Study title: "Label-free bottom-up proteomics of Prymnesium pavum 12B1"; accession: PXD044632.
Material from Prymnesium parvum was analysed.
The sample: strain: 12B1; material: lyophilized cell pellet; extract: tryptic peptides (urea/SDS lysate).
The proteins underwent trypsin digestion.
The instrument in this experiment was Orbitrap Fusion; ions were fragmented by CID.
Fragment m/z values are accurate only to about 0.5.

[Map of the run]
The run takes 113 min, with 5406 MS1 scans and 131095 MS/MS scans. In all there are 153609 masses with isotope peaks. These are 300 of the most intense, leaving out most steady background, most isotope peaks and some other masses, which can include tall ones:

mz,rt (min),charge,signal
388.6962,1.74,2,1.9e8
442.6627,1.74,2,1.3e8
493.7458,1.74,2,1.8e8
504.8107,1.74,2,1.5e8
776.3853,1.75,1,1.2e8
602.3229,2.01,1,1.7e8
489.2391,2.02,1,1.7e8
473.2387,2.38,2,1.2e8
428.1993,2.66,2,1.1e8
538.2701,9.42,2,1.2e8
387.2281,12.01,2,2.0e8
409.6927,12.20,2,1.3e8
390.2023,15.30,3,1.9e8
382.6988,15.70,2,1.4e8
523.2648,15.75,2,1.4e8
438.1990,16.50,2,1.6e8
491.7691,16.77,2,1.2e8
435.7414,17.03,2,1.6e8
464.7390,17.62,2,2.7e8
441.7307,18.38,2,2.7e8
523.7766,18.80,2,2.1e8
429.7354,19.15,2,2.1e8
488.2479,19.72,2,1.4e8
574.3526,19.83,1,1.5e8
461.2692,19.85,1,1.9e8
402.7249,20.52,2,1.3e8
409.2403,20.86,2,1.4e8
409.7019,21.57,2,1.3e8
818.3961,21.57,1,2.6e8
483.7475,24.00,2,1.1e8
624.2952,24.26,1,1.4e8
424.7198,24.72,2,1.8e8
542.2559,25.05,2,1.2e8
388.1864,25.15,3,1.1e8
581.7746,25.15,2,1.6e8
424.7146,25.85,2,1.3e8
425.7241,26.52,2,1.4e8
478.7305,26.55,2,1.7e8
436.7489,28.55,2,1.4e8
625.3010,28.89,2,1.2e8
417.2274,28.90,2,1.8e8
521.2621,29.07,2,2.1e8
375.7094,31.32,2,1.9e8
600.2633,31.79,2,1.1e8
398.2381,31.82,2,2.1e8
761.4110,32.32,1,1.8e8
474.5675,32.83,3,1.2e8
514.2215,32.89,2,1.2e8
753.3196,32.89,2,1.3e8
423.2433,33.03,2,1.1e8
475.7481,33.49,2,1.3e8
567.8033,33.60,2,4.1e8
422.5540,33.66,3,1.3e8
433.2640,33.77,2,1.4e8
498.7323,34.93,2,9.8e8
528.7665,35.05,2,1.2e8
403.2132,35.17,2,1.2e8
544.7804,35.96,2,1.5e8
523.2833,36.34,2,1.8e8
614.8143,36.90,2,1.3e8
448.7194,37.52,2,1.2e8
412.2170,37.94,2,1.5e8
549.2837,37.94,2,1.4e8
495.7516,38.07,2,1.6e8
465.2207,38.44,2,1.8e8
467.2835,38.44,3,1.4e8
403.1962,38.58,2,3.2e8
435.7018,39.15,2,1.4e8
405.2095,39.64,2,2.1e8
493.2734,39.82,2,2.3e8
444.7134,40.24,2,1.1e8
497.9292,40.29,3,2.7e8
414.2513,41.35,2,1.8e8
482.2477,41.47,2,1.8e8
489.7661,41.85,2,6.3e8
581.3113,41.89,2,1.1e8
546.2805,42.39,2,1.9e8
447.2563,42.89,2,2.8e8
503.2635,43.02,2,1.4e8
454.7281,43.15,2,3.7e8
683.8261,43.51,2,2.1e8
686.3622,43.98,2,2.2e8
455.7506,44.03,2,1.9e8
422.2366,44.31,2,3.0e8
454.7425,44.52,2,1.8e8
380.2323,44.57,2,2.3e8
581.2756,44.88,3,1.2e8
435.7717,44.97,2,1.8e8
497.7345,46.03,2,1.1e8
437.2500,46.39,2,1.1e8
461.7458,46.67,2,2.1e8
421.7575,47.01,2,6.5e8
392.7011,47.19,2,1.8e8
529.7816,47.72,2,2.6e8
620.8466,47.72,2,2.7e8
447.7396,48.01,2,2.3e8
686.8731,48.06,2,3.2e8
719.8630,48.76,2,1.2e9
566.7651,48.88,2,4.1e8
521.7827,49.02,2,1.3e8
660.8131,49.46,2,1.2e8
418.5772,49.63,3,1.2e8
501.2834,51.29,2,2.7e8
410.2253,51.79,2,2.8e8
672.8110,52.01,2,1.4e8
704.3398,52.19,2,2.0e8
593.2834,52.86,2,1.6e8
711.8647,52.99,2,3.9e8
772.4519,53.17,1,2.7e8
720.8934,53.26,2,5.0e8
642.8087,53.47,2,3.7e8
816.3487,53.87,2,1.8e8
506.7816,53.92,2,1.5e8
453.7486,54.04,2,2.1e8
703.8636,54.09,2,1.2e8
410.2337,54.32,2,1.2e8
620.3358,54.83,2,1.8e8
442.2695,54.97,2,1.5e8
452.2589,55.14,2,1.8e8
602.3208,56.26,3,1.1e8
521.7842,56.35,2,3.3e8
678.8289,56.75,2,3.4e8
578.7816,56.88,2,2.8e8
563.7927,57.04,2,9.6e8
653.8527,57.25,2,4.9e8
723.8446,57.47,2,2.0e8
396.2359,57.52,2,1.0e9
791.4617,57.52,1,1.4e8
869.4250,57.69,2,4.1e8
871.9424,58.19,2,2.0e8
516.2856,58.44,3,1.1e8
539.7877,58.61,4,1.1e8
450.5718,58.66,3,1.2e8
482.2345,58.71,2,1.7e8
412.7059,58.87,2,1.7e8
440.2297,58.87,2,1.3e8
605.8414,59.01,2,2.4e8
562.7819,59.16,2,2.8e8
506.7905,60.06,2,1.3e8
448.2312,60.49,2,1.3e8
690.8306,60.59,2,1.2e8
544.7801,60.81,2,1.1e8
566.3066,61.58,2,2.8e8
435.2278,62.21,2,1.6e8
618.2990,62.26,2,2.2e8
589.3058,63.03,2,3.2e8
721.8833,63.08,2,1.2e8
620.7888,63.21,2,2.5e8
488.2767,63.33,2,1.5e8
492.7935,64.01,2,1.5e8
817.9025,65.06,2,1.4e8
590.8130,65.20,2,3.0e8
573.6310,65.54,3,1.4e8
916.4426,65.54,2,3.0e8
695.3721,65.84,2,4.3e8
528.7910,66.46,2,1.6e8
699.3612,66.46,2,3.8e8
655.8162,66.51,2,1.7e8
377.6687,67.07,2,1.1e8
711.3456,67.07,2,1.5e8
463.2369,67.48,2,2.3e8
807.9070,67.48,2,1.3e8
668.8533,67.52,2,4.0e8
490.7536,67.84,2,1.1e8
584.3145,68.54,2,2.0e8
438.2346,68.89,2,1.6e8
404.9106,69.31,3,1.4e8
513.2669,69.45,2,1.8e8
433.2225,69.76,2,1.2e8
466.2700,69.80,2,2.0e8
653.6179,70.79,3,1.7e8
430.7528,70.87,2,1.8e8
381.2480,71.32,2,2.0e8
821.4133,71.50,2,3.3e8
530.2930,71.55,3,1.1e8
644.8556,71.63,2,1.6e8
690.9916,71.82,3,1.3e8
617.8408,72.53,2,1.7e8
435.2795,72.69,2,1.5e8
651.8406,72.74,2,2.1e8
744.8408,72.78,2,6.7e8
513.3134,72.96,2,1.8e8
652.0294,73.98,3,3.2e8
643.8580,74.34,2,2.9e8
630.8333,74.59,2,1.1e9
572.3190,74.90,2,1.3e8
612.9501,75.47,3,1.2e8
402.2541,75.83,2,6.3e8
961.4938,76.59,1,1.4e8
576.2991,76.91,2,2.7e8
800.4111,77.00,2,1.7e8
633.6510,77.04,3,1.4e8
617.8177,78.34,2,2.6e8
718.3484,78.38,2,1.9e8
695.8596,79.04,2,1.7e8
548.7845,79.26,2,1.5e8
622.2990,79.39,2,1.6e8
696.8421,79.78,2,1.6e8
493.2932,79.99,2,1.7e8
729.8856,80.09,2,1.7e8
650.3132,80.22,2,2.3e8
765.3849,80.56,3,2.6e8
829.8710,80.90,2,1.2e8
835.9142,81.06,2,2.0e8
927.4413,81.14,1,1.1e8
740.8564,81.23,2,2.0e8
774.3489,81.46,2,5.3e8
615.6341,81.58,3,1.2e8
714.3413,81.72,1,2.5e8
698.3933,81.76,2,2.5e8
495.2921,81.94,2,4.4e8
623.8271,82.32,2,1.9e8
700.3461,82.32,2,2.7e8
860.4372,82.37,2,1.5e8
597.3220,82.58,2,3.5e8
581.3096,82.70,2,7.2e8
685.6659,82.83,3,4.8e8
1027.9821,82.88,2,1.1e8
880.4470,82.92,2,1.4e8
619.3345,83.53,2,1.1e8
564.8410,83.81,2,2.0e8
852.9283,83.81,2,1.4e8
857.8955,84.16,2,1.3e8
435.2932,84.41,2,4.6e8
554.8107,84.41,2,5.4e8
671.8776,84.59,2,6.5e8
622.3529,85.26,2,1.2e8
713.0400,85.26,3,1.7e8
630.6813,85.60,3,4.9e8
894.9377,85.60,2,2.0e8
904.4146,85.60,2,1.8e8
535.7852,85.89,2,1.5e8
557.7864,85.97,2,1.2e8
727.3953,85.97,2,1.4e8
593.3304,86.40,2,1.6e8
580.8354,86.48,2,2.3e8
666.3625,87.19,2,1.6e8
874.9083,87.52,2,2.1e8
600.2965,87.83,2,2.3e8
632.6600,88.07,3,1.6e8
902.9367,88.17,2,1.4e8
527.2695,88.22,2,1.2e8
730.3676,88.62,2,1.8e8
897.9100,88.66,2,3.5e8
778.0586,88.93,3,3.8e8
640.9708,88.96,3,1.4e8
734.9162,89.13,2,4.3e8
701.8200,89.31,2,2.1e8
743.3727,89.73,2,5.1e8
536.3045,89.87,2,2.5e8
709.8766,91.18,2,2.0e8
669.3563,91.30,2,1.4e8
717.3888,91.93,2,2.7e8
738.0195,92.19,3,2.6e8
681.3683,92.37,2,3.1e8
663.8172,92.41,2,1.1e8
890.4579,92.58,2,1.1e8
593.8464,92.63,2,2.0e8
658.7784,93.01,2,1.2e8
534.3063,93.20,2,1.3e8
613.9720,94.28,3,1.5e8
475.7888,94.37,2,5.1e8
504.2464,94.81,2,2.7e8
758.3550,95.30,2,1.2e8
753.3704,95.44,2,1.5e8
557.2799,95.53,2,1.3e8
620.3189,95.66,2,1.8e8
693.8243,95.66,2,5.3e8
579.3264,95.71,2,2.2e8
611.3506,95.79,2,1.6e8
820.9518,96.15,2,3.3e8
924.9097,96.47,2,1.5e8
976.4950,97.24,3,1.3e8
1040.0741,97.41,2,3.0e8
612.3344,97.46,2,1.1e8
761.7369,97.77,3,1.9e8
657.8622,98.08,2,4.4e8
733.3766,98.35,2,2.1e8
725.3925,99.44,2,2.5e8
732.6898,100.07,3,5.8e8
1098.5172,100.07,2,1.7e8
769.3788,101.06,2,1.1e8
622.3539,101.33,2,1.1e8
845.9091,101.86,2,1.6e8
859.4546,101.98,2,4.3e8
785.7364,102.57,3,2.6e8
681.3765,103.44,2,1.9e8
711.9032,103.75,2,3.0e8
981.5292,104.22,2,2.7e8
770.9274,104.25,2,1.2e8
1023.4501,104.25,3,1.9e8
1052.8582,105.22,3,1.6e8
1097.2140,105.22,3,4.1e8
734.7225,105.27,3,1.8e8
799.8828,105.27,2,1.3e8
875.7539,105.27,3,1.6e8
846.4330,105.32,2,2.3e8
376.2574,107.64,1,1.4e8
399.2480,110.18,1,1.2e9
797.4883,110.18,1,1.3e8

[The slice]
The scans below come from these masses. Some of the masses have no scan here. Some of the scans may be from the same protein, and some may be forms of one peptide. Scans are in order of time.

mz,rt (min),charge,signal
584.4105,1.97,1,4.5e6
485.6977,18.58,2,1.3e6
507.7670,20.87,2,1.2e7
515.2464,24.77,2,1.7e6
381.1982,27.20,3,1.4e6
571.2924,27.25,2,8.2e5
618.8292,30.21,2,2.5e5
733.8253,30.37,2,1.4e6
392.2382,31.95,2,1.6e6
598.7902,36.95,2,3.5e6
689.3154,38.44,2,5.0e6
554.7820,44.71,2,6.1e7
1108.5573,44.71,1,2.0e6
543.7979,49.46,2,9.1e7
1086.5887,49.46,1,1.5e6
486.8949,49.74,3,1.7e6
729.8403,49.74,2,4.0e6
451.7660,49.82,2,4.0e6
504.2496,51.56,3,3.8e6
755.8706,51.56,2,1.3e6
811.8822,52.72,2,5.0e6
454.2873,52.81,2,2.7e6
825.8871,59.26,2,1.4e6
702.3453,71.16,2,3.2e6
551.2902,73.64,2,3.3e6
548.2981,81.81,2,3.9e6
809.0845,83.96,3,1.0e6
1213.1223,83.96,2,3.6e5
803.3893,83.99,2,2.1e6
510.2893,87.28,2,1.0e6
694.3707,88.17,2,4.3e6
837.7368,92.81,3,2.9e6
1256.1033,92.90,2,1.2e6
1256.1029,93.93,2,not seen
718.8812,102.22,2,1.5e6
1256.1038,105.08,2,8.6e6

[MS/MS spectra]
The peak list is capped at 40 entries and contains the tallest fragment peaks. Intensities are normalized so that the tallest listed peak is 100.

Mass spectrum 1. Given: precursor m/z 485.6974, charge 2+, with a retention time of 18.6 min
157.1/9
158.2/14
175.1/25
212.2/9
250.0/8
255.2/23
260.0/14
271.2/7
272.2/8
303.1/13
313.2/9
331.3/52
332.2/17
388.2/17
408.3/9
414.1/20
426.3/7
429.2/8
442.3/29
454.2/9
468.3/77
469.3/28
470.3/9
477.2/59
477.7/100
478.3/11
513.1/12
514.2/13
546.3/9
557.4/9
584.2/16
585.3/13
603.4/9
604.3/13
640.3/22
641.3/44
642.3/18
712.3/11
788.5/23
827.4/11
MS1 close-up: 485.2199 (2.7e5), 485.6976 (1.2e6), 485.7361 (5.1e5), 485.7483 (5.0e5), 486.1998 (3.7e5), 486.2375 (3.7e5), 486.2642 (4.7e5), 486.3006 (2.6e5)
Peak annotations: 640.3 y5, 260.0 b3 +GSD, 331.3 b4 +A, 388.2 b5 +G, 313.2 b4-18
Plausible peptides:
1. GSDAGFC(cam)EK (prob. 95%)
Source protein: Uncharacterized protein (AB1Y20_002799, A0AB34JA02)

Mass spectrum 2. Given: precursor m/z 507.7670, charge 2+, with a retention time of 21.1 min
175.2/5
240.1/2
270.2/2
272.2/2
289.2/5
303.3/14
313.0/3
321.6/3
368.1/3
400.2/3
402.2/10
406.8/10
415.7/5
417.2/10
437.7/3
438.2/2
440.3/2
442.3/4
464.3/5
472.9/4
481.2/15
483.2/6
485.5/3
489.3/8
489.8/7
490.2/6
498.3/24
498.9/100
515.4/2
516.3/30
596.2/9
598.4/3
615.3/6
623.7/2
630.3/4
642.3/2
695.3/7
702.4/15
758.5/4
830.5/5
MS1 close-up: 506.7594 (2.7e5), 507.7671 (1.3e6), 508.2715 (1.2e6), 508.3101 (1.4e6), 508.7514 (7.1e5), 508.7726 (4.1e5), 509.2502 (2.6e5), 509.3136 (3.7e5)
Peak annotations: 175.2 y1 +R, 289.2 y2 +N, 417.2 y3 +Q, 516.3 y4 +V, 615.3 y5 +V, 702.4 y6 +S, 830.5 y7 +Q, 464.3 y8^2 +P, 313.0 b3 +SPQ, 272.2 y2-17, 406.8 y7-18^2, 481.2 b5-18, 498.9 precursor-18^2
Plausible peptides:
1. SPQSVVQNR (prob. 99%)
Source protein: Integrin alpha-2 domain-containing protein (AB1Y20_021320, A0AB34JL81)

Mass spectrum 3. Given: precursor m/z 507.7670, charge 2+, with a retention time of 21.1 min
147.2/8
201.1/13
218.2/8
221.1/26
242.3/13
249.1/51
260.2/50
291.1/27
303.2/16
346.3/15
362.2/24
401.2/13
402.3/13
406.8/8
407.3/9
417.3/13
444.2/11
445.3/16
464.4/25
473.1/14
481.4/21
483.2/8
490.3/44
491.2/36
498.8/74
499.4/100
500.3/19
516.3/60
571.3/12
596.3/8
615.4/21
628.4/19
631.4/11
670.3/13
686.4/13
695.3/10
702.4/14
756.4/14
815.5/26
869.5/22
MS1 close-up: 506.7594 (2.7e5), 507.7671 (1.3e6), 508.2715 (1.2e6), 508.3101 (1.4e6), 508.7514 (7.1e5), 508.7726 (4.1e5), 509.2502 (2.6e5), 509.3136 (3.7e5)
The same precursor as scan 2 and at about the same time. Recurring here: that scan's y3, y4, y5, y6 and y8^2.
Peak annotations: 417.3 y3 +QNR, 516.3 y4 +V, 615.4 y5 +V, 702.4 y6 +S, 464.4 y8^2 +PQ, 406.8 y7-18^2, 498.8 precursor-18^2
Plausible peptides:
1. SPQSVVQNR (prob. 98%)
Source protein: Integrin alpha-2 domain-containing protein (AB1Y20_021320, A0AB34JL81)

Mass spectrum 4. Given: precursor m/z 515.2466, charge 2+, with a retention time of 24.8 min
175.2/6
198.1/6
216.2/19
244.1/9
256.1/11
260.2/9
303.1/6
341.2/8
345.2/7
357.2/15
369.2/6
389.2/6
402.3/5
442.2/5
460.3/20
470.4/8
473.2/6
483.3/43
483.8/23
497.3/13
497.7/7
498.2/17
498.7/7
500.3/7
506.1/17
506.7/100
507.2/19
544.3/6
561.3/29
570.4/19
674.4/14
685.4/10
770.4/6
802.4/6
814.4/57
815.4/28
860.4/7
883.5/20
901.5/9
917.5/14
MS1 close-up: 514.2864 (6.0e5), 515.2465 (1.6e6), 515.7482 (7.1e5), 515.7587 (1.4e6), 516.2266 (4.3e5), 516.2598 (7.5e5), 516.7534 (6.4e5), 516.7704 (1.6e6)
Peak annotations: 260.2 y2 +LK, 570.4 y4 +M(ox)Y, 685.4 y5 +D, 814.4 y6 +E, 216.2 b2 +SK, 345.2 b3 +E, 460.3 b4 +D, 770.4 b6 +M(ox)Y, 883.5 b7 +L, 198.1 b2-18, 442.2 b4-18, 506.7 precursor-18^2, 815.4 y6 iso1
Plausible peptides:
1. SKEDM(ox)YLK (prob. 99%)
Source protein: Photosystem II 12 kDa extrinsic protein (AB1Y20_023184, A0AB34JD60)

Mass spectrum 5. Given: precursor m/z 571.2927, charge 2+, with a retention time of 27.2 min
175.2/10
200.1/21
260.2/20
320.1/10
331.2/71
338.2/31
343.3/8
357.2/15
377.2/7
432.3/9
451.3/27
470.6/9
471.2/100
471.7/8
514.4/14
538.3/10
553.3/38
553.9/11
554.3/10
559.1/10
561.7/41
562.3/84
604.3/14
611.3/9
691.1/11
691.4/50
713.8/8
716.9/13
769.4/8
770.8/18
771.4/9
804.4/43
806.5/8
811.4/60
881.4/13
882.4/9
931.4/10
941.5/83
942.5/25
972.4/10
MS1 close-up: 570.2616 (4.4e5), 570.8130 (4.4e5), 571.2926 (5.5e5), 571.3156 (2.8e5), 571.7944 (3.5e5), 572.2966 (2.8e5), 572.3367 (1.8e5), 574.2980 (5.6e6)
Peak annotations: 331.2 y3 +PSK, 604.3 y6 +SAD, 691.4 y7 +S, 804.4 y8 +L, 941.5 y9 +H, 471.2 y9^2, 338.2 b3 +SLH, 451.3 b4 +L, 538.3 b5 +S, 811.4 b8 +SAD, 320.1 b3-18, 562.3 precursor-18^2, 942.5 y9 iso1
Plausible peptides:
1. SLHLSSADPSK (prob. 99%)
Source protein: Uncharacterized protein (AB1Y20_002799, A0AB34JA02)

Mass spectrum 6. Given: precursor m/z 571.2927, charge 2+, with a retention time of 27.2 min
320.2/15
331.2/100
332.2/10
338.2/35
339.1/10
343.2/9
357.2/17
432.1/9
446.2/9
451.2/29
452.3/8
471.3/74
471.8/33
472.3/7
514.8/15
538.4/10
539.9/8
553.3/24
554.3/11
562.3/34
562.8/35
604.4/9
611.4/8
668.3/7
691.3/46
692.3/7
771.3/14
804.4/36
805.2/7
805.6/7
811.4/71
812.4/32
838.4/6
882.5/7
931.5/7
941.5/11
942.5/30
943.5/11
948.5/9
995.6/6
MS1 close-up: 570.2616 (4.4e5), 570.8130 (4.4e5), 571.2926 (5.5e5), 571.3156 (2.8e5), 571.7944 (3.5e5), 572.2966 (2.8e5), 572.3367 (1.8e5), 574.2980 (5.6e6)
The same precursor as scan 5 and at about the same time. Recurring here: scan 5's b5, b8, y3, y6, y7, y8, y9 and y9^2.
Peak annotations: 331.2 y3 +PSK, 446.2 y4 +D, 604.4 y6 +SA, 691.3 y7 +S, 804.4 y8 +L, 941.5 y9 +H, 471.3 y9^2, 338.2 b3 +SLH, 451.2 b4 +L, 538.4 b5 +S, 811.4 b8 +SAD, 995.6 b10 +PS, 320.2 b3-18, 668.3 a7, 562.3 precursor-18^2, 452.3 b4 iso1, 692.3 y7 iso1, 812.4 b8 iso1
Plausible peptides:
1. SLHLSSADPSK (prob. 99%)
Source protein: Uncharacterized protein (AB1Y20_002799, A0AB34JA02)

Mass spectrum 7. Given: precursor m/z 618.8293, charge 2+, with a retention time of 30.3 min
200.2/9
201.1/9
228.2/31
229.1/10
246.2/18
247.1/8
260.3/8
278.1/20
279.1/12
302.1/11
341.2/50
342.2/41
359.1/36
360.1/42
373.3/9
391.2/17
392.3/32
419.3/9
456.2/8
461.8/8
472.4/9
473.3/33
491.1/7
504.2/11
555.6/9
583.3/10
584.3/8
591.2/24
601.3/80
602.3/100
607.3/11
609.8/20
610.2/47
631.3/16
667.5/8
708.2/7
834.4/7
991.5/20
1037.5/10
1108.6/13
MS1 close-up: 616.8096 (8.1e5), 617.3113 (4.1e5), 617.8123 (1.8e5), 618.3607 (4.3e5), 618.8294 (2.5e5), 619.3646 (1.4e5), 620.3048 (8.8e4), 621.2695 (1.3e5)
Peak annotations: 246.2 y2 +VK, 1037.5 y11, 1108.6 y12 +A, 200.2 b2 +KA, 491.1 b5 +GFS, 991.5 b11, 228.2 y2-18, 473.3 b5-18, 610.2 precursor-18^2
Plausible peptides:
1. KAGFSAAESAAVK (prob. 45%)
Source protein: Photosystem II 12 kDa extrinsic protein (AB1Y20_023184, A0AB34JD60), if the peptide is right

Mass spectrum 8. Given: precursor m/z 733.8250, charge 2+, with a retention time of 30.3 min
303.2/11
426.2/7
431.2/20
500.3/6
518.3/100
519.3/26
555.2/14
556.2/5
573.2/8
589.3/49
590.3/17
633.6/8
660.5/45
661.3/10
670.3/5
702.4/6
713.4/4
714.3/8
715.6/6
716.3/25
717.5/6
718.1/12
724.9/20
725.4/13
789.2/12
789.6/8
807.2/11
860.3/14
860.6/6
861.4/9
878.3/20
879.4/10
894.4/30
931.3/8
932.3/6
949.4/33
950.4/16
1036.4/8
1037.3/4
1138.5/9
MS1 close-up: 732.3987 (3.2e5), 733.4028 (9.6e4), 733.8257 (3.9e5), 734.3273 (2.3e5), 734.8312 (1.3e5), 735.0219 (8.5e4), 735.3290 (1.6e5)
Peak annotations: 303.2 y2 +QR, 431.2 y3 +Q, 518.3 y4 +S, 589.3 y5 +A, 660.5 y6 +A, 894.4 y8 +YA, 1138.5 y10 +DE, 573.2 b5, 807.2 b7 +YA, 878.3 b8 +A, 949.4 b9 +A, 1036.4 b10 +S, 500.3 y4-18, 713.4 y7-18, 714.3 y7-17, 426.2 b4-18, 555.2 b5-18, 789.2 b7-18, 860.3 b8-18, 931.3 b9-18, 724.9 precursor-18^2, 519.3 y4 iso1, 590.3 y5 iso1, 661.3 y6 iso1, 879.4 b8 iso1, 950.4 b9 iso1, 1037.3 b10 iso1
Plausible peptides:
1. EAQDEYAAASQQR (prob. 99%)
Source protein: Acetyl-CoA C-acetyltransferase (AB1Y20_007830, A0AB34IS07)

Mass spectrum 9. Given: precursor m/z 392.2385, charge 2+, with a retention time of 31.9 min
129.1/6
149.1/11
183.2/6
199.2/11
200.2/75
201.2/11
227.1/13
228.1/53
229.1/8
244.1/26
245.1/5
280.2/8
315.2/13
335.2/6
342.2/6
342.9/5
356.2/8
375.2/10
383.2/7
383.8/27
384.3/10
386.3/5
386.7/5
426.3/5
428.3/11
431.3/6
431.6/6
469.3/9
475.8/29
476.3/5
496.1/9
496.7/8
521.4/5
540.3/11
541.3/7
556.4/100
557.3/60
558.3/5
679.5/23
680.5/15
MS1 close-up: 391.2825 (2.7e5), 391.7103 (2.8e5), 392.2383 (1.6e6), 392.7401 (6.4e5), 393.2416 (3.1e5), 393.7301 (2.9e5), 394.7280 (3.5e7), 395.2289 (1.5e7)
Peak annotations: 244.1 y2 +PK, 315.2 y3 +A, 428.3 y4 +L, 556.4 y5 +Q, 335.2 y6^2 +I, 228.1 b2 +NI, 356.2 b3 +Q, 469.3 b4 +L, 540.3 b5 +A, 129.1 y1-18, 227.1 y2-17, 200.2 a2
Plausible peptides:
1. NIQLAPK (prob. 99%)
Source protein: Uncharacterized protein (AB1Y20_002799, A0AB34JA02)

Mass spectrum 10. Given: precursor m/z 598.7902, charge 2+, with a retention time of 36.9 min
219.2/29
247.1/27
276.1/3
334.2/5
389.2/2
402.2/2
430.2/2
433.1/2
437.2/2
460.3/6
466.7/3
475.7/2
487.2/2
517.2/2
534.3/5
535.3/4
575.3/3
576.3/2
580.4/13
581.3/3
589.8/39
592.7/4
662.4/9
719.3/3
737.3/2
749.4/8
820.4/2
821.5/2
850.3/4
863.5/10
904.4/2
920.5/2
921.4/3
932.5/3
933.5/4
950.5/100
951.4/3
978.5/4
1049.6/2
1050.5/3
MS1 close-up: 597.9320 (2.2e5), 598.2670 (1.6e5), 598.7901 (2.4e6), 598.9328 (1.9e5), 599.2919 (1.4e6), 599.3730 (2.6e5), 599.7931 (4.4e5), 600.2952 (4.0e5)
Peak annotations: 276.1 y2 +EK, 389.2 y3 +L, 460.3 y4 +A, 575.3 y5 +D, 662.4 y6 +S, 749.4 y7 +S, 863.5 y8 +N, 950.5 y9 +S, 1049.6 y10 +V, 247.1 b2 +FV, 334.2 b3 +S, 535.3 b5 +NS, 737.3 b7 +SD, 921.4 b9 +AL, 1050.5 b10 +E, 932.5 y9-18, 933.5 y9-17, 430.2 b4-18, 719.3 b7-18, 904.4 b9-17, 219.2 a2, 589.8 precursor-18^2, 576.3 y5 iso1, 951.4 y9 iso1
Plausible peptides:
1. FVSNSSDALEK (prob. 99%)
Source protein: Uncharacterized protein (AB1Y20_002799, A0AB34JA02)

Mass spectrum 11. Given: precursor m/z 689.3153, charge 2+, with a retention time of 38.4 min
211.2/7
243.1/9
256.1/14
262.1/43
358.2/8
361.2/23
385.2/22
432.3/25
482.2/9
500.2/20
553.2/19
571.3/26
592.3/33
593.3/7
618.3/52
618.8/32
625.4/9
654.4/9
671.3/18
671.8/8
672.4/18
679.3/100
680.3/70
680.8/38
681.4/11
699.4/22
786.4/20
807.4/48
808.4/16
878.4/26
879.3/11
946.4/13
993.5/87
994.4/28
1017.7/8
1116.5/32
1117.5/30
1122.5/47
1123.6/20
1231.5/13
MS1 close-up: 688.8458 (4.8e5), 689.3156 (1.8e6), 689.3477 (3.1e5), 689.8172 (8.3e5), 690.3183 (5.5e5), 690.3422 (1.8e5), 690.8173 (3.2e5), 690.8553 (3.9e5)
Peak annotations: 262.1 y2 +DK, 361.2 y3 +V, 432.3 y4 +A, 592.3 y5 +C(cam), 679.3 y6 +S, 807.4 y7 +Q, 878.4 y8 +A, 993.5 y9 +D, 1122.5 y10 +E, 618.3 y11^2 +L, 256.1 b3 +AAL, 385.2 b4 +E, 500.2 b5 +D, 571.3 b6 +A, 699.4 b7 +Q, 786.4 b8 +S, 946.4 b9 +C(cam), 1116.5 b11 +AV, 1231.5 b12 +D, 482.2 b5-18, 671.3 a7, 593.3 y5 iso1, 808.4 y7 iso1, 879.3 y8 iso1, 994.4 y9 iso1, 1123.6 y10 iso1
Plausible peptides:
1. AALEDAQSC(cam)AVDK (prob. 99%)
Source protein: Uncharacterized protein (AB1Y20_002799, A0AB34JA02)

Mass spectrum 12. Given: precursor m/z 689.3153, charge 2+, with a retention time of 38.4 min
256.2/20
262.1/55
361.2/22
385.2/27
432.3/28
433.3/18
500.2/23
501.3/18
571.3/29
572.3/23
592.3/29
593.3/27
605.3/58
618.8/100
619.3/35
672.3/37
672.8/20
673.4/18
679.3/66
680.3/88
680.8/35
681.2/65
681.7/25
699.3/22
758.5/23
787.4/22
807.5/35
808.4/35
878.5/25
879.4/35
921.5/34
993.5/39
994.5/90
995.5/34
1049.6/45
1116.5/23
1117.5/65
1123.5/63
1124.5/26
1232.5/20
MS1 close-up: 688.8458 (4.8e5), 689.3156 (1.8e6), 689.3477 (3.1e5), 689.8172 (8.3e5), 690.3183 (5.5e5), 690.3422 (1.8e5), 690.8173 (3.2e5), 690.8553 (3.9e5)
The same precursor as scan 11 and at about the same time. Shared peaks include that scan's y2, y3, y4, y5, y6, y7, y8 and y9.
Peak annotations: 262.1 y2 +DK, 361.2 y3 +V, 432.3 y4 +A, 592.3 y5 +C(cam), 679.3 y6 +S, 807.5 y7 +Q, 878.5 y8 +A, 993.5 y9 +D, 256.2 b3 +AAL, 385.2 b4 +E, 500.2 b5 +D, 571.3 b6 +A, 699.3 b7 +Q, 1116.5 b11, 680.3 precursor-18^2
Plausible peptides:
1. AALEDAQSC(cam)AVDK (prob. 99%)
Source protein: Uncharacterized protein (AB1Y20_002799, A0AB34JA02)

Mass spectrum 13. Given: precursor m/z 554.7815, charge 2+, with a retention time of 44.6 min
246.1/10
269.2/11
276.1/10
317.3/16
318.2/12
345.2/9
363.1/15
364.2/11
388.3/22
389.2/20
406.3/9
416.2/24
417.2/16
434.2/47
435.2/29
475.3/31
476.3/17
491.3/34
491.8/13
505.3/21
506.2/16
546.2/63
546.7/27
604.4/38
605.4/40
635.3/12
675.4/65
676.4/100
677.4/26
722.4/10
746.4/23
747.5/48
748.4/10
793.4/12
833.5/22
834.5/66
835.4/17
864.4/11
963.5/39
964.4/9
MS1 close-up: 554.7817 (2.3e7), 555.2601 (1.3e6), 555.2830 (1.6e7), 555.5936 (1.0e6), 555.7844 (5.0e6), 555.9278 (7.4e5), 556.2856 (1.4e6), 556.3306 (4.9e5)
Peak annotations: 246.1 y2 +VK, 317.3 y3 +A, 388.3 y4 +A, 475.3 y5 +S, 604.4 y6 +E, 675.4 y7 +A, 746.4 y8 +A, 833.5 y9 +S, 276.1 b3 +AGF, 363.1 b4 +S, 434.2 b5 +A, 505.3 b6 +A, 963.5 y10-17, 345.2 b4-18, 416.2 b5-18, 406.3 a5, 546.2 precursor-18^2, 964.4 y10-17 iso1
Plausible peptides:
1. AGFSAAESAAVK (prob. 99%)
Source protein: Photosystem II 12 kDa extrinsic protein (AB1Y20_023184, A0AB34JD60)

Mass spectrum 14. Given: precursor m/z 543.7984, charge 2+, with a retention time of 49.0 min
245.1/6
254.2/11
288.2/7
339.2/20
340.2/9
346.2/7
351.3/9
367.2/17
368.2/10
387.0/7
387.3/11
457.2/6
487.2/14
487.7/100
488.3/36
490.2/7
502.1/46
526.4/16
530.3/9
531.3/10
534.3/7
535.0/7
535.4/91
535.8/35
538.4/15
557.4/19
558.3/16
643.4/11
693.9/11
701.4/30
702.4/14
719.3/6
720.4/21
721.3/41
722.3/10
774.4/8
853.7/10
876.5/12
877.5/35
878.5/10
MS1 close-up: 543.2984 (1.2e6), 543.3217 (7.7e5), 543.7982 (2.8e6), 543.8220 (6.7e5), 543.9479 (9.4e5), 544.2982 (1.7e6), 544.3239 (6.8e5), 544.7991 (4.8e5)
Peak annotations: 346.2 y4, 557.4 y6 +PN, 720.4 y7 +Y, 876.5 y9 +GV, 487.7 y10^2 +P, 367.2 b4, 530.3 b5 +Y, 339.2 a4, 535.0 precursor-18^2
Plausible peptides:
1. LPGVYPNAAGK (prob. 99%)
Source protein: Photosystem II 12 kDa extrinsic protein (AB1Y20_023184, A0AB34JD60)

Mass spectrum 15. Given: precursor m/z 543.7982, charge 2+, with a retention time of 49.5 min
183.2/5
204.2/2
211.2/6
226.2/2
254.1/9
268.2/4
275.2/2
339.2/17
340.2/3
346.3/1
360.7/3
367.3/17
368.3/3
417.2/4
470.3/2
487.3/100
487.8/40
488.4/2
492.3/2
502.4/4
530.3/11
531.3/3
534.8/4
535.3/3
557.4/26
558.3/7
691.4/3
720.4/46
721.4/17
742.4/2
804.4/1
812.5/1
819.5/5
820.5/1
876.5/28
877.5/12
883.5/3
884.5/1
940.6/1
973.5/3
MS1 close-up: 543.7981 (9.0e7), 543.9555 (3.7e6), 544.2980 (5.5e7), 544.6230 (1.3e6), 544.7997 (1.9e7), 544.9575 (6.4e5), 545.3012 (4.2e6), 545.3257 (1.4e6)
The same precursor as scan 14. Recurring here: scan 14's b4, b5, y4, y6, y7, y9 and y10^2.
Peak annotations: 204.2 y2 +GK, 275.2 y3 +A, 346.3 y4 +A, 557.4 y6 +PN, 720.4 y7 +Y, 360.7 y7^2, 819.5 y8 +V, 876.5 y9 +G, 973.5 y10 +P, 487.3 y10^2, 211.2 b2 +LP, 268.2 b3 +G, 367.3 b4 +V, 530.3 b5 +Y, 812.5 b8 +PNA, 883.5 b9 +A, 940.6 b10 +G, 183.2 a2, 339.2 a4, 502.4 a5, 534.8 precursor-18^2, 368.3 b4 iso1, 531.3 b5 iso1, 558.3 y6 iso1, 721.4 y7 iso1, 820.5 y8 iso1, 877.5 y9 iso1, 884.5 b9 iso1
Plausible peptides:
1. LPGVYPNAAGK (prob. 99%)
Source protein: Photosystem II 12 kDa extrinsic protein (AB1Y20_023184, A0AB34JD60)

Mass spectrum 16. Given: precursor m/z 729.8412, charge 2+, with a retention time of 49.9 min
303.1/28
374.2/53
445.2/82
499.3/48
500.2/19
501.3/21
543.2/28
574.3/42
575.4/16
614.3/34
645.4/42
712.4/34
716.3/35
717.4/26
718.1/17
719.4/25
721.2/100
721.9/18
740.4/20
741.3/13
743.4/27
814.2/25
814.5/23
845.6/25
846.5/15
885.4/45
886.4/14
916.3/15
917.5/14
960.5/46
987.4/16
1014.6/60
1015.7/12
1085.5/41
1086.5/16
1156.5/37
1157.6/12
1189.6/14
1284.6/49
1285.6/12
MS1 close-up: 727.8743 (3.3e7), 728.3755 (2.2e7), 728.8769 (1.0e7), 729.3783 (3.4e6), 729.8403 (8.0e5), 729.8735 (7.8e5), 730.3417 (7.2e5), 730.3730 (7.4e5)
Peak annotations: 303.1 y2 +QR, 374.2 y3 +A, 445.2 y4 +A, 574.3 y5 +E, 645.4 y6 +A, 716.3 y7 +A, 845.6 y8 +E, 916.3 y9 +A, 987.4 y10 +A, 543.2 b6, 614.3 b7 +A, 743.4 b8 +E, 814.5 b9 +A, 885.4 b10 +A, 1014.6 b11 +E, 1085.5 b12 +A, 1156.5 b13 +A, 1284.6 b14 +Q, 721.2 precursor-18^2, 575.4 y5 iso1, 846.5 y8 iso1, 886.4 b10 iso1, 1015.7 b11 iso1, 1086.5 b12 iso1, 1157.6 b13 iso1, 1285.6 b14 iso1
Plausible peptides:
1. AAEAEAAEAAEAAQR (prob. 99%)
Source protein: Uncharacterized protein (AB1Y20_002799, A0AB34JA02)

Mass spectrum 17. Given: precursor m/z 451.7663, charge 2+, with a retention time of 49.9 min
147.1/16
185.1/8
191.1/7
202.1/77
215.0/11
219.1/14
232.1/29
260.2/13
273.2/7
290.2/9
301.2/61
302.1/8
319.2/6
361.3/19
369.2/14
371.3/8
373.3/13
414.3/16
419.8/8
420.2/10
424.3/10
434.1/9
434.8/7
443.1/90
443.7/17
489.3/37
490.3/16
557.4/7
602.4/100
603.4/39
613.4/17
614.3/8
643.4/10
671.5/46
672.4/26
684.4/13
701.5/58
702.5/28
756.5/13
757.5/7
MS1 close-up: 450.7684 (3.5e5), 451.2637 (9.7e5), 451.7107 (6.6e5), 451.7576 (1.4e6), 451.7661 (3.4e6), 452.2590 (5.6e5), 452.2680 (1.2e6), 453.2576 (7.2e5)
Peak annotations: 147.1 y1 +K, 260.2 y2 +L, 361.3 y3 +T, 489.3 y4 +Q, 602.4 y5 +L, 701.5 y6 +V, 202.1 b2 +SN, 301.2 b3 +V, 414.3 b4 +L, 643.4 b6 +QT, 756.5 b7 +L, 185.1 b2-17, 273.2 a3, 443.1 precursor-18^2, 490.3 y4 iso1, 603.4 y5 iso1, 702.5 y6 iso1, 757.5 b7 iso1
Plausible peptides:
1. SNVLQTLK (prob. 99%)
Source protein: Uncharacterized protein (AB1Y20_002799, A0AB34JA02)

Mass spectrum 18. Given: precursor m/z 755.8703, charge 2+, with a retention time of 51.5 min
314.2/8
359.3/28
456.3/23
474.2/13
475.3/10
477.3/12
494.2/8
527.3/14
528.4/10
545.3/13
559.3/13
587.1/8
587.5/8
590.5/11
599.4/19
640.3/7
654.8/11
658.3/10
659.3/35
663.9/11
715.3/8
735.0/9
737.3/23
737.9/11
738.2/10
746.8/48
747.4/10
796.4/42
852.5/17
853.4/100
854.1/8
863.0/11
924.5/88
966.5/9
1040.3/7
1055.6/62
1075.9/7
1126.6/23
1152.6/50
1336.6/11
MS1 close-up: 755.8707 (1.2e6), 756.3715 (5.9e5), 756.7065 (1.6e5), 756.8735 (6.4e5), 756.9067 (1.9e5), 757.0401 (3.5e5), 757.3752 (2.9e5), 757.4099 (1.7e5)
Peak annotations: 359.3 y3 +ALR, 474.2 y4 +D, 545.3 y5 +A, 659.3 y6 +N, 796.4 y7 +H, 853.4 y8 +G, 924.5 y9 +A, 1055.6 y10 +M, 1126.6 y11 +A, 599.4 y12^2 +A, 663.9 y13^2 +E, 314.2 b3 +ALE, 456.3 b5 +AA, 587.5 b6 +M, 658.3 b7 +A, 715.3 b8 +G, 852.5 b9 +H, 966.5 b10 +N, 1152.6 b12 +AD, 1336.6 b14 +AL, 527.3 y5-18, 590.5 y12-18^2, 654.8 y13-18^2, 640.3 b7-18, 559.3 a6, 746.8 precursor-18^2
Plausible peptides:
1. ALEAAMAGHNADALR (prob. 99%)
Source protein: Uncharacterized protein (AB1Y20_002799, A0AB34JA02)

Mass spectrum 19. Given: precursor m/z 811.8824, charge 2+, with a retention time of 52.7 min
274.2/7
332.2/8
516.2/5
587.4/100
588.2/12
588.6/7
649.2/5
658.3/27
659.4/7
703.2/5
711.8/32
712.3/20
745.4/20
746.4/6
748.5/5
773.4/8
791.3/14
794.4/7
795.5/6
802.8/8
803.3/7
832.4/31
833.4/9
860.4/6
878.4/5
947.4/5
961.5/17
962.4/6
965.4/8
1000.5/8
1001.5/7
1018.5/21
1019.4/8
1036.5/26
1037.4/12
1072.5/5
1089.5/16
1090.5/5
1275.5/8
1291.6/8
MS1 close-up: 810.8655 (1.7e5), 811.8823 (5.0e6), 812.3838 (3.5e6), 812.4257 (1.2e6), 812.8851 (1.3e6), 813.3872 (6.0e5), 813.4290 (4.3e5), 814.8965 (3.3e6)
Peak annotations: 332.2 y3 +GQK, 587.4 y6 +PSA, 658.3 y7 +A, 745.4 y8 +S, 832.4 y9 +S, 961.5 y10 +E, 1089.5 y11 +Q, 1275.5 y13 +GE, 711.8 y14^2 +F, 791.3 b7, 878.4 b8 +S, 965.4 b9 +S, 1036.5 b10 +A, 1291.6 b13 +PSA, 1072.5 y11-17, 516.2 b5-18, 773.4 b7-18, 860.4 b8-18, 947.4 b9-18, 1018.5 b10-18, 802.8 precursor-18^2, 588.2 y6 iso1, 659.4 y7 iso1, 746.4 y8 iso1, 833.4 y9 iso1, 962.4 y10 iso1, 1037.4 b10 iso1, 1090.5 y11 iso1
Plausible peptides:
1. SIFGEQESSAPSAGQK (prob. 99%)
Source protein: Uncharacterized protein (AB1Y20_002799, A0AB34JA02)

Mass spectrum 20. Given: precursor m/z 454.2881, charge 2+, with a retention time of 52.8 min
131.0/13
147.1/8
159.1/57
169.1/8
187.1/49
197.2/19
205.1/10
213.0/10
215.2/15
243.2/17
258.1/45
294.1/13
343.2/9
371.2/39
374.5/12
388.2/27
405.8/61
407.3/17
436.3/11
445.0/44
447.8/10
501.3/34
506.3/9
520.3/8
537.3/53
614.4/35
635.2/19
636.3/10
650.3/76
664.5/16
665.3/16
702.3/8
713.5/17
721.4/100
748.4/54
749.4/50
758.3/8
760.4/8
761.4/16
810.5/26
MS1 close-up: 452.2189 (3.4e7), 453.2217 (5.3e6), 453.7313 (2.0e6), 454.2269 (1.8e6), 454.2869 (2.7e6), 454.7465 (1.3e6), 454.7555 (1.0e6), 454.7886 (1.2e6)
Peak annotations: 388.2 y4, 501.3 y5 +L, 614.4 y6 +I, 713.5 y7 +V, 810.5 y8 +P, 405.8 y8^2, 294.1 b3 +PPV, 407.3 b4 +I, 520.3 b5 +L, 445.0 precursor-18^2
Plausible peptides:
1. PPVILAAAR (prob. 80%)
2. PPVIRTPK (prob. 20%)
Source protein: Acetyl-CoA C-acetyltransferase (AB1Y20_007830, A0AB34IS07), if the peptide is right

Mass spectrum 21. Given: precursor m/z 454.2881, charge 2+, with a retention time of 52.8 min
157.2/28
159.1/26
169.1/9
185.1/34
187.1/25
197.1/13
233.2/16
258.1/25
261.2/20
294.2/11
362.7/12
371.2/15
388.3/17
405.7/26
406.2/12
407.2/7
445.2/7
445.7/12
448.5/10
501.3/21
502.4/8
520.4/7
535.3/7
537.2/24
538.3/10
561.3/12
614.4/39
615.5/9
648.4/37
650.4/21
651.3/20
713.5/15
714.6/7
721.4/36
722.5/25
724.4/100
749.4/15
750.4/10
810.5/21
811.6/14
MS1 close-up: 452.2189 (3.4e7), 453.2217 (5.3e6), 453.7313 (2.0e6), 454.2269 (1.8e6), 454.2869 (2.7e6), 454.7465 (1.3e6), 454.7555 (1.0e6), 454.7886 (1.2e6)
Peak annotations: 388.3 y4, 501.3 y5 +L, 614.4 y6 +I, 713.5 y7 +V, 810.5 y8 +P, 405.7 y8^2, 294.2 b3 +PPV, 407.2 b4 +I, 520.4 b5 +L, 157.2 y1-18, 371.2 y4-17, 445.2 precursor-18^2, 615.5 y6 iso1, 714.6 y7 iso1, 811.6 y8 iso1
Plausible peptides:
1. PPVILAAAR (prob. 99%)
Source protein: Acetyl-CoA C-acetyltransferase (AB1Y20_007830, A0AB34IS07)

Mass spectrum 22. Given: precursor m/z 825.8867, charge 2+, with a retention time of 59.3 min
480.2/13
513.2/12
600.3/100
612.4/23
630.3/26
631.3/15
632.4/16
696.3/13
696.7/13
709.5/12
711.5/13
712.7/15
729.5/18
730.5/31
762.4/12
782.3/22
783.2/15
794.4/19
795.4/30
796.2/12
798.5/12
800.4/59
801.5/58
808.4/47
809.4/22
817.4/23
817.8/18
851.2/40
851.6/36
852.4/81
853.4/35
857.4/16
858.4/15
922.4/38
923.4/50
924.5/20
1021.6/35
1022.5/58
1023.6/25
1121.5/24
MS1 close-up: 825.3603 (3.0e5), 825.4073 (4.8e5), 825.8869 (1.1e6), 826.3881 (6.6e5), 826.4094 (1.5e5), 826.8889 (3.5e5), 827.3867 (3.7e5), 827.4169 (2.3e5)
Peak annotations: 480.2 y4, 794.4 y7 +GQE, 851.6 y8 +G, 922.4 y9 +A, 1021.6 y10 +V, 696.3 y14^2, 630.3 b7, 729.5 b8 +V, 800.4 b9 +A, 857.4 b10 +G, 513.2 b6-18, 612.4 b7-18, 782.3 b9-18 or y16^2
Plausible peptides:
1. SGDASLVVAGGQESMSR (prob. 90%)
Source protein: Acetyl-CoA C-acetyltransferase (AB1Y20_007830, A0AB34IS07)

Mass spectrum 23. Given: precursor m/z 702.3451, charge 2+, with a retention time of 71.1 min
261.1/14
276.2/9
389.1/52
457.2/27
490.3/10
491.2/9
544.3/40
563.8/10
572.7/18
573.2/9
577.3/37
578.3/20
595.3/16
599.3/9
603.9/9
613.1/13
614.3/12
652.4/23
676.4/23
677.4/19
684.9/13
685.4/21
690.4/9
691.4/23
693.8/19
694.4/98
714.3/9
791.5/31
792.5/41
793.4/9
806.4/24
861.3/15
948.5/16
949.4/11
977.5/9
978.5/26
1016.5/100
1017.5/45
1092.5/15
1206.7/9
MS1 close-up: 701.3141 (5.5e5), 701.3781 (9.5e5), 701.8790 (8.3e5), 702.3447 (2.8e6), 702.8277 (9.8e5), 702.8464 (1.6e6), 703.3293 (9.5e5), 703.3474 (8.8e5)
Peak annotations: 276.2 y2 +TR, 389.1 y3 +I, 490.3 y4 +T, 577.3 y5 +S, 676.4 y6 +V, 791.5 y7 +D, 977.5 y8 +W, 613.1 b5, 595.3 b5-18
Plausible peptides:
1. TPNNWDVSTITR (prob. 99%)
Source protein: Uncharacterized protein (AB1Y20_002799, A0AB34JA02)

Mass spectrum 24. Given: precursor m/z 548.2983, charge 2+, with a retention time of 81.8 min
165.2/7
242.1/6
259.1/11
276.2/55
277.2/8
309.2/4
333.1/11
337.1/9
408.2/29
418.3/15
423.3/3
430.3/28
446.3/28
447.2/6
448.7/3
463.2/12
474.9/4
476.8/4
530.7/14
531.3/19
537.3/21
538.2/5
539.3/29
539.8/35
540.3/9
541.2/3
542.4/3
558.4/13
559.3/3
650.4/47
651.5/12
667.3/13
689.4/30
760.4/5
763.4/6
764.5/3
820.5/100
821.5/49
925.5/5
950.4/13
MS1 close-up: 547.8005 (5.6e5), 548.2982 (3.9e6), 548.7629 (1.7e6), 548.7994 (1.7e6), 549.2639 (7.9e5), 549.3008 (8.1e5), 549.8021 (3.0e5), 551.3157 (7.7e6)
Peak annotations: 423.3 y3 +TFR, 537.3 y4 +N, 650.4 y5 +I, 763.4 y6 +I, 820.5 y7 +G, 474.9 y8^2 +Q, 276.2 b2 +FQ, 333.1 b3 +G, 446.3 b4 +I, 559.3 b5 +I, 259.1 b2-17, 418.3 a4, 539.3 precursor-18^2, 447.2 b4 iso1, 538.2 y4 iso1, 651.5 y5 iso1, 764.5 y6 iso1, 821.5 y7 iso1
Plausible peptides:
1. FQGIINTFR (prob. 99%)
Source protein: Uncharacterized protein (AB1Y20_002799, A0AB34JA02)

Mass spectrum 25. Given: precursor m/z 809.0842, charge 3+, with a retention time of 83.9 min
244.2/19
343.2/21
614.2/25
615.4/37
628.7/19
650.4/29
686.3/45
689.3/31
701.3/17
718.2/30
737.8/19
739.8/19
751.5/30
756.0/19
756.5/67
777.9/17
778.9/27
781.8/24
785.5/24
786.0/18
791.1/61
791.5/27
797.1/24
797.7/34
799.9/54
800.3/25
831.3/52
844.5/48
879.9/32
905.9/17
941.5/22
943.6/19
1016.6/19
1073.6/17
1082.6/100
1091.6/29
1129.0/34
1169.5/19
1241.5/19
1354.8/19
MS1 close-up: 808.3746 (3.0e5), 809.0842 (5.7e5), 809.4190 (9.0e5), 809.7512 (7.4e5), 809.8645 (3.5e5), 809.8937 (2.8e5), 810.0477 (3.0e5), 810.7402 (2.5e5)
Peak annotations: 244.2 y2 +PK, 343.2 y3 +V, 615.4 y6 +ANS, 686.3 y7 +A, 844.5 y9 +SA, 943.6 y10 +V, 797.7 y16^2, 718.2 b7, 831.3 b8 +L, 628.7 b12^2, 791.5 b15^2 +VQV, 905.9 b18^2 +SAA, 941.5 b19^2 +A, 1091.6 b22^2 +NSV, 701.3 b7-17, 1082.6 b22-18^2
Plausible peptides:
1. QQMATSALPQQAVQVSAAANSVPK (prob. 90%)
Source protein: Uncharacterized protein (AB1Y20_002799, A0AB34JA02)

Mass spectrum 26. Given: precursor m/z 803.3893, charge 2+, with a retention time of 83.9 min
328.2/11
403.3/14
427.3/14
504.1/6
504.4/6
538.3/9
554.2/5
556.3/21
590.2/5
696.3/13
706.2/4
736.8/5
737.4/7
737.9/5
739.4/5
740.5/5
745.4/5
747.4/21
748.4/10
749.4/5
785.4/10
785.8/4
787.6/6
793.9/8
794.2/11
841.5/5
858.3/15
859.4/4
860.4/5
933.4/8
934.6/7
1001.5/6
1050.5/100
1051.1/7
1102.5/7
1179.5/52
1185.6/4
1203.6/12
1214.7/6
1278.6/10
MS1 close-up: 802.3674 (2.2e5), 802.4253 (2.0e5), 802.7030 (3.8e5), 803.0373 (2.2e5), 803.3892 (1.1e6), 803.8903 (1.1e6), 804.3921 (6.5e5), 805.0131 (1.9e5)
Peak annotations: 403.3 y3 +PMR, 504.4 y4 +T, 706.2 y6 +AM, 1050.5 y9 +PSC(cam), 1179.5 y10 +E, 590.2 y10^2, 1278.6 y11 +V, 696.3 y12^2 +L, 328.2 b3 +TLL, 427.3 b4 +V, 556.3 b5 +E, 740.5 b7 +PS, 1102.5 b10 +C(cam)AM, 1203.6 b11 +T, 538.3 b5-18, 1185.6 b11-18, 794.2 precursor-18^2
Plausible peptides:
1. TLLVEPSC(cam)AMTPMR (prob. 99%)
Source protein: Uncharacterized protein (AB1Y20_002799, A0AB34JA02)

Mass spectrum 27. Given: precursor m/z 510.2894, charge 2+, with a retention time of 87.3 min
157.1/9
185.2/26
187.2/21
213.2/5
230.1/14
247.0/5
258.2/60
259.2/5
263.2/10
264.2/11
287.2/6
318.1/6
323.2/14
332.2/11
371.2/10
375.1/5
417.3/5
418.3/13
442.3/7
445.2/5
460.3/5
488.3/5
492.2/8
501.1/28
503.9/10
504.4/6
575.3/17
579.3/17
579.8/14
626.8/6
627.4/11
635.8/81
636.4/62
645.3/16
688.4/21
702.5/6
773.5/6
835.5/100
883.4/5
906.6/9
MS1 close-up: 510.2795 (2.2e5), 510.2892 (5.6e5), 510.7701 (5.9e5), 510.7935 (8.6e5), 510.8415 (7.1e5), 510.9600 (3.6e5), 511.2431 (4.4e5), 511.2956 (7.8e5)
Peak annotations: 460.3 y4, 575.3 y5 +D, 688.4 y6 +I, 835.5 y7 +F, 418.3 y7^2, 906.6 y8 +A, 185.2 b2 +IA, 332.2 b3 +F, 445.2 b4 +I, 258.2 y2-18, 371.2 y3-18, 442.3 y4-18, 157.1 a2, 417.3 a4
Plausible peptides:
1. IAFIDAIEK (prob. 99%)
Source protein: Protein C10 (AB1Y20_004519, A0AB34IWZ9)

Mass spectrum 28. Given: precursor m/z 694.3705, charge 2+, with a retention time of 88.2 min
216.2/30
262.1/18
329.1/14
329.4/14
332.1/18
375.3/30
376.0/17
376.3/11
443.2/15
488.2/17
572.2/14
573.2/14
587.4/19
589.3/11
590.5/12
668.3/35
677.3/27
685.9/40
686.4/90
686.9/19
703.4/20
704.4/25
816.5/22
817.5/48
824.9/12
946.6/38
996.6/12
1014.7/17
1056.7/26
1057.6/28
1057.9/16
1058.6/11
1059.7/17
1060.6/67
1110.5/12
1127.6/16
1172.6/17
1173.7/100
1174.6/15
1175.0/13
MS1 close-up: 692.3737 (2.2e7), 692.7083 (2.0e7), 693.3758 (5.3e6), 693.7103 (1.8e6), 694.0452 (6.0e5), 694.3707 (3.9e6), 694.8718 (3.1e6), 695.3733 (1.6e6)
Peak annotations: 262.1 y2 +DK, 375.3 y3 +L, 488.2 y4 +I, 589.3 y5 +T, 703.4 y6 +N, 816.5 y7 +L, 1059.7 y9 +NE, 1172.6 y10 +L, 216.2 b2 +SQ, 329.4 b3 +L, 443.2 b4 +N, 572.2 b5 +E, 668.3 b6-17, 996.6 b9-17
Plausible peptides:
1. SQLNELNTILDK (prob. 99%)
Source protein: Uncharacterized protein (AB1Y20_002799, A0AB34JA02)

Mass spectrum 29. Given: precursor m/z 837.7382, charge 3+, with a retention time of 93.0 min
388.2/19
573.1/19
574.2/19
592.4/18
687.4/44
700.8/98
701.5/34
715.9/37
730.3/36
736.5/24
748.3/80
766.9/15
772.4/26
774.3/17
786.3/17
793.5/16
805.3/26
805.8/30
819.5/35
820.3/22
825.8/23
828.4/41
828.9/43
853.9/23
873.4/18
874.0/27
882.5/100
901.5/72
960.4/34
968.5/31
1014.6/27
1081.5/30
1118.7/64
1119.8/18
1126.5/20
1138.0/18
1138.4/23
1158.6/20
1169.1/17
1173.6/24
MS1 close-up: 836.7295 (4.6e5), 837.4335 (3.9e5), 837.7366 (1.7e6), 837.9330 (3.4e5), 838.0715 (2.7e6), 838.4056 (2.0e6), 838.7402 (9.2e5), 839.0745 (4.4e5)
Peak annotations: 388.2 y3 +NVR, 573.1 y5 +NA, 687.4 y6 +N, 786.3 y7 +V, 901.5 y8 +D, 1014.6 y9 +I, 715.9 y14^2, 772.4 y15^2 +L, 853.9 y16^2 +Y, 882.5 y17^2 +G, 960.4 y19^2 +GV, 592.4 b5, 748.3 b7 +GV, 805.3 b8 +G, 968.5 b9 +Y, 1081.5 b10 +L, 1138.4 b11 +G, 805.8 b16^2, 1169.1 b23^2, 873.4 y17-18^2, 574.2 b5-18, 730.3 b7-18
Plausible peptides:
1. EIDYAGVGYLGGSSQIDVNNANVR (prob. 99%)
Source protein: Photosystem II 12 kDa extrinsic protein (AB1Y20_023184, A0AB34JD60)

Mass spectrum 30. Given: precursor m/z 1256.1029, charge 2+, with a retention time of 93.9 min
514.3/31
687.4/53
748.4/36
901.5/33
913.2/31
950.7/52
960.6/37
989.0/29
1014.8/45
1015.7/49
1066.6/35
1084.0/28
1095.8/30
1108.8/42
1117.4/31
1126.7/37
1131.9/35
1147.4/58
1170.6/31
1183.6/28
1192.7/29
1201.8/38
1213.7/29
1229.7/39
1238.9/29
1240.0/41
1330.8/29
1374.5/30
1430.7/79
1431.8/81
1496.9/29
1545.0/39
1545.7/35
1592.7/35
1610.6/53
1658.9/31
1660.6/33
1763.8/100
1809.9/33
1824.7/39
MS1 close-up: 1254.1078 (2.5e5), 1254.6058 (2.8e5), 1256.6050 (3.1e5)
Same neutral mass as scan 29, at another charge. Shared peaks include that scan's b7, y6, y8, y9 and y19^2.
Peak annotations: 687.4 y6, 901.5 y8 +DV, 1014.8 y9 +I, 1229.7 y11 +SQ, 1430.7 y14 +GGS, 1763.8 y17 +GYL, 960.6 y19^2 +GV, 748.4 b7, 1824.7 b18, 1431.8 y14 iso1
Plausible peptides:
1. EIDYAGVGYLGGSSQIDVNNANVR (prob. 90%)
Source protein: Photosystem II 12 kDa extrinsic protein (AB1Y20_023184, A0AB34JD60)

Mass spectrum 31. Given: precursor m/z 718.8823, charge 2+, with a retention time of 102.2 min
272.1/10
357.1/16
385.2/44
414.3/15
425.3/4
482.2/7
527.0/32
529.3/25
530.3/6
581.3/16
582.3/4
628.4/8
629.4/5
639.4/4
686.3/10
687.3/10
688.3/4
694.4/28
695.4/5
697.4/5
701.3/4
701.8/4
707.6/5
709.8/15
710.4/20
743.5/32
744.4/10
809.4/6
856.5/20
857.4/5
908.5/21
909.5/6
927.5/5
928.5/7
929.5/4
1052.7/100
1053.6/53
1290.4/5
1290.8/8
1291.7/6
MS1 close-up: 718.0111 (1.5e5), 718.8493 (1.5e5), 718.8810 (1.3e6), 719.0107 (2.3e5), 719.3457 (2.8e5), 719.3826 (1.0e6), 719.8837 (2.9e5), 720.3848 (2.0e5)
Peak annotations: none
Plausible peptides: unassigned

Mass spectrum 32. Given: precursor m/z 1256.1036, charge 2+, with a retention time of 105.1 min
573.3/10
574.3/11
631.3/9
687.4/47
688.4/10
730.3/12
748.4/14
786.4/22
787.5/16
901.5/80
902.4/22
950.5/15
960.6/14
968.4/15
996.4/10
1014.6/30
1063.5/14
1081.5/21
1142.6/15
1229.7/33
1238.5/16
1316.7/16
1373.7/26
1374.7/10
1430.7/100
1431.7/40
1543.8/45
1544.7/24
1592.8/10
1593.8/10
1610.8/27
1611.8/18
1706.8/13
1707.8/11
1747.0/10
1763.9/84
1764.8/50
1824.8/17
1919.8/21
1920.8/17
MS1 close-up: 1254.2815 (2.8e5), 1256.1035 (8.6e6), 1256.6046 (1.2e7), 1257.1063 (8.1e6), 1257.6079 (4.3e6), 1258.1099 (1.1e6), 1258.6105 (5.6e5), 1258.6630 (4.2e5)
Same neutral mass as scan 29, at another charge, but 12 min later. Shared peaks include that scan's b9, b10, y5, y6, y7, y8, y9 and y19^2.
Peak annotations: 573.3 y5, 687.4 y6 +N, 786.4 y7 +V, 901.5 y8 +D, 1014.6 y9 +I, 1142.6 y10 +Q, 1229.7 y11 +S, 1316.7 y12 +S, 1373.7 y13 +G, 1430.7 y14 +G, 1543.8 y15 +L, 1706.8 y16 +Y, 1763.9 y17 +G, 1919.8 y19 +GV, 960.6 y19^2, 748.4 b7, 968.4 b9 +GY, 1081.5 b10 +L, 1610.8 b16, 1824.8 b18 +DV, 1747.0 y17-17, 574.3 b5-18, 631.3 b6-18, 730.3 b7-18, 950.5 b9-18, 1063.5 b10-18, 1592.8 b16-18, 688.4 y6 iso1, 902.4 y8 iso1, 1374.7 y13 iso1, 1431.7 y14 iso1, 1544.7 y15 iso1, 1611.8 b16 iso1, 1764.8 y17 iso1, 1920.8 y19 iso1
Plausible peptides:
1. EIDYAGVGYLGGSSQIDVNNANVR (prob. 99%)
Source protein: Photosystem II 12 kDa extrinsic protein (AB1Y20_023184, A0AB34JD60)

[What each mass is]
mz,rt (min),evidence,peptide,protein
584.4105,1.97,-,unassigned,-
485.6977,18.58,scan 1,GSDAGFC(cam)EK,Uncharacterized protein (A0AB34JA02)
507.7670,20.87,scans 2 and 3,SPQSVVQNR,Integrin alpha-2 domain-containing protein (A0AB34JL81)
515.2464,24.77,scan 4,SKEDM(ox)YLK,Photosystem II 12 kDa extrinsic protein (A0AB34JD60)
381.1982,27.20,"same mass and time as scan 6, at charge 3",SLHLSSADPSK,Uncharacterized protein (A0AB34JA02)
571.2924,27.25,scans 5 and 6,SLHLSSADPSK,Uncharacterized protein (A0AB34JA02)
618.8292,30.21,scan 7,KAGFSAAESAAVK (only a guess),"Photosystem II 12 kDa extrinsic protein (A0AB34JD60), if the peptide is right"
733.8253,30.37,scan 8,EAQDEYAAASQQR,Acetyl-CoA C-acetyltransferase (A0AB34IS07)
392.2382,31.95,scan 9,NIQLAPK,Uncharacterized protein (A0AB34JA02)
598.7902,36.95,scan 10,FVSNSSDALEK,Uncharacterized protein (A0AB34JA02)
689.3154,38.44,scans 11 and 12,AALEDAQSC(cam)AVDK,Uncharacterized protein (A0AB34JA02)
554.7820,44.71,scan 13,AGFSAAESAAVK,Photosystem II 12 kDa extrinsic protein (A0AB34JD60)
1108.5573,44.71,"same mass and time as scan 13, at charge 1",AGFSAAESAAVK,Photosystem II 12 kDa extrinsic protein (A0AB34JD60)
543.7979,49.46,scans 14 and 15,LPGVYPNAAGK,Photosystem II 12 kDa extrinsic protein (A0AB34JD60)
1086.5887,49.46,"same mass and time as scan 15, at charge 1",LPGVYPNAAGK,Photosystem II 12 kDa extrinsic protein (A0AB34JD60)
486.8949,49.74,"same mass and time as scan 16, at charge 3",AAEAEAAEAAEAAQR,Uncharacterized protein (A0AB34JA02)
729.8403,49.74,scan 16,AAEAEAAEAAEAAQR,Uncharacterized protein (A0AB34JA02)
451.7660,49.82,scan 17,SNVLQTLK,Uncharacterized protein (A0AB34JA02)
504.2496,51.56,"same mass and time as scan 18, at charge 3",ALEAAMAGHNADALR,Uncharacterized protein (A0AB34JA02)
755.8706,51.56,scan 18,ALEAAMAGHNADALR,Uncharacterized protein (A0AB34JA02)
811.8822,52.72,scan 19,SIFGEQESSAPSAGQK,Uncharacterized protein (A0AB34JA02)
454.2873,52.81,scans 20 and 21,PPVILAAAR,Acetyl-CoA C-acetyltransferase (A0AB34IS07)
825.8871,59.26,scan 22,SGDASLVVAGGQESMSR,Acetyl-CoA C-acetyltransferase (A0AB34IS07)
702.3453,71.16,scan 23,TPNNWDVSTITR,Uncharacterized protein (A0AB34JA02)
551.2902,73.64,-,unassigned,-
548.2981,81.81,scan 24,FQGIINTFR,Uncharacterized protein (A0AB34JA02)
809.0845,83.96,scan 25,QQMATSALPQQAVQVSAAANSVPK,Uncharacterized protein (A0AB34JA02)
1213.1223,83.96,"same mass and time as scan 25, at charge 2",QQMATSALPQQAVQVSAAANSVPK,Uncharacterized protein (A0AB34JA02)
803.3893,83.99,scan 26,TLLVEPSC(cam)AMTPMR,Uncharacterized protein (A0AB34JA02)
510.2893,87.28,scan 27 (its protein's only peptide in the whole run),IAFIDAIEK,Protein C10 (A0AB34IWZ9) (rests on one peptide)
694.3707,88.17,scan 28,SQLNELNTILDK,Uncharacterized protein (A0AB34JA02)
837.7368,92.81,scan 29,EIDYAGVGYLGGSSQIDVNNANVR,Photosystem II 12 kDa extrinsic protein (A0AB34JD60)
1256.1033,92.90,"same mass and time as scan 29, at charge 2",EIDYAGVGYLGGSSQIDVNNANVR,Photosystem II 12 kDa extrinsic protein (A0AB34JD60)
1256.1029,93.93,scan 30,EIDYAGVGYLGGSSQIDVNNANVR,Photosystem II 12 kDa extrinsic protein (A0AB34JD60)
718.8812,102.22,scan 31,unassigned,-
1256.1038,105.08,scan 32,EIDYAGVGYLGGSSQIDVNNANVR,Photosystem II 12 kDa extrinsic protein (A0AB34JD60)

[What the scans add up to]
- Scans 1, 5, 6, 9, 10, 11, 12, 16, 17, 18, 19, 23, 24, 25, 26 and 28: 14 peptides of Uncharacterized protein (AB1Y20_002799, A0AB34JA02). These scans cover residues 140-150, 232-242, 483-491, 499-506, 556-571, 577-597, 613-624, 815-842, 911-925, 1055-1078, 1105-1118 and 1302-1308 of its 1355 residues.
- Scans 4, 13, 14, 15, 29, 30 and 32: 4 peptides of Photosystem II 12 kDa extrinsic protein (AB1Y20_023184, A0AB34JD60). These scans cover residues 59-82, 87-97 and 106-125 of its 151 residues. Scan 7 may belong here too.
- Scans 8, 21 and 22: 3 peptides of Acetyl-CoA C-acetyltransferase (AB1Y20_007830, A0AB34IS07). These scans cover residues 2-10, 108-124 and 177-189 of its 397 residues. Scan 20 may belong here too.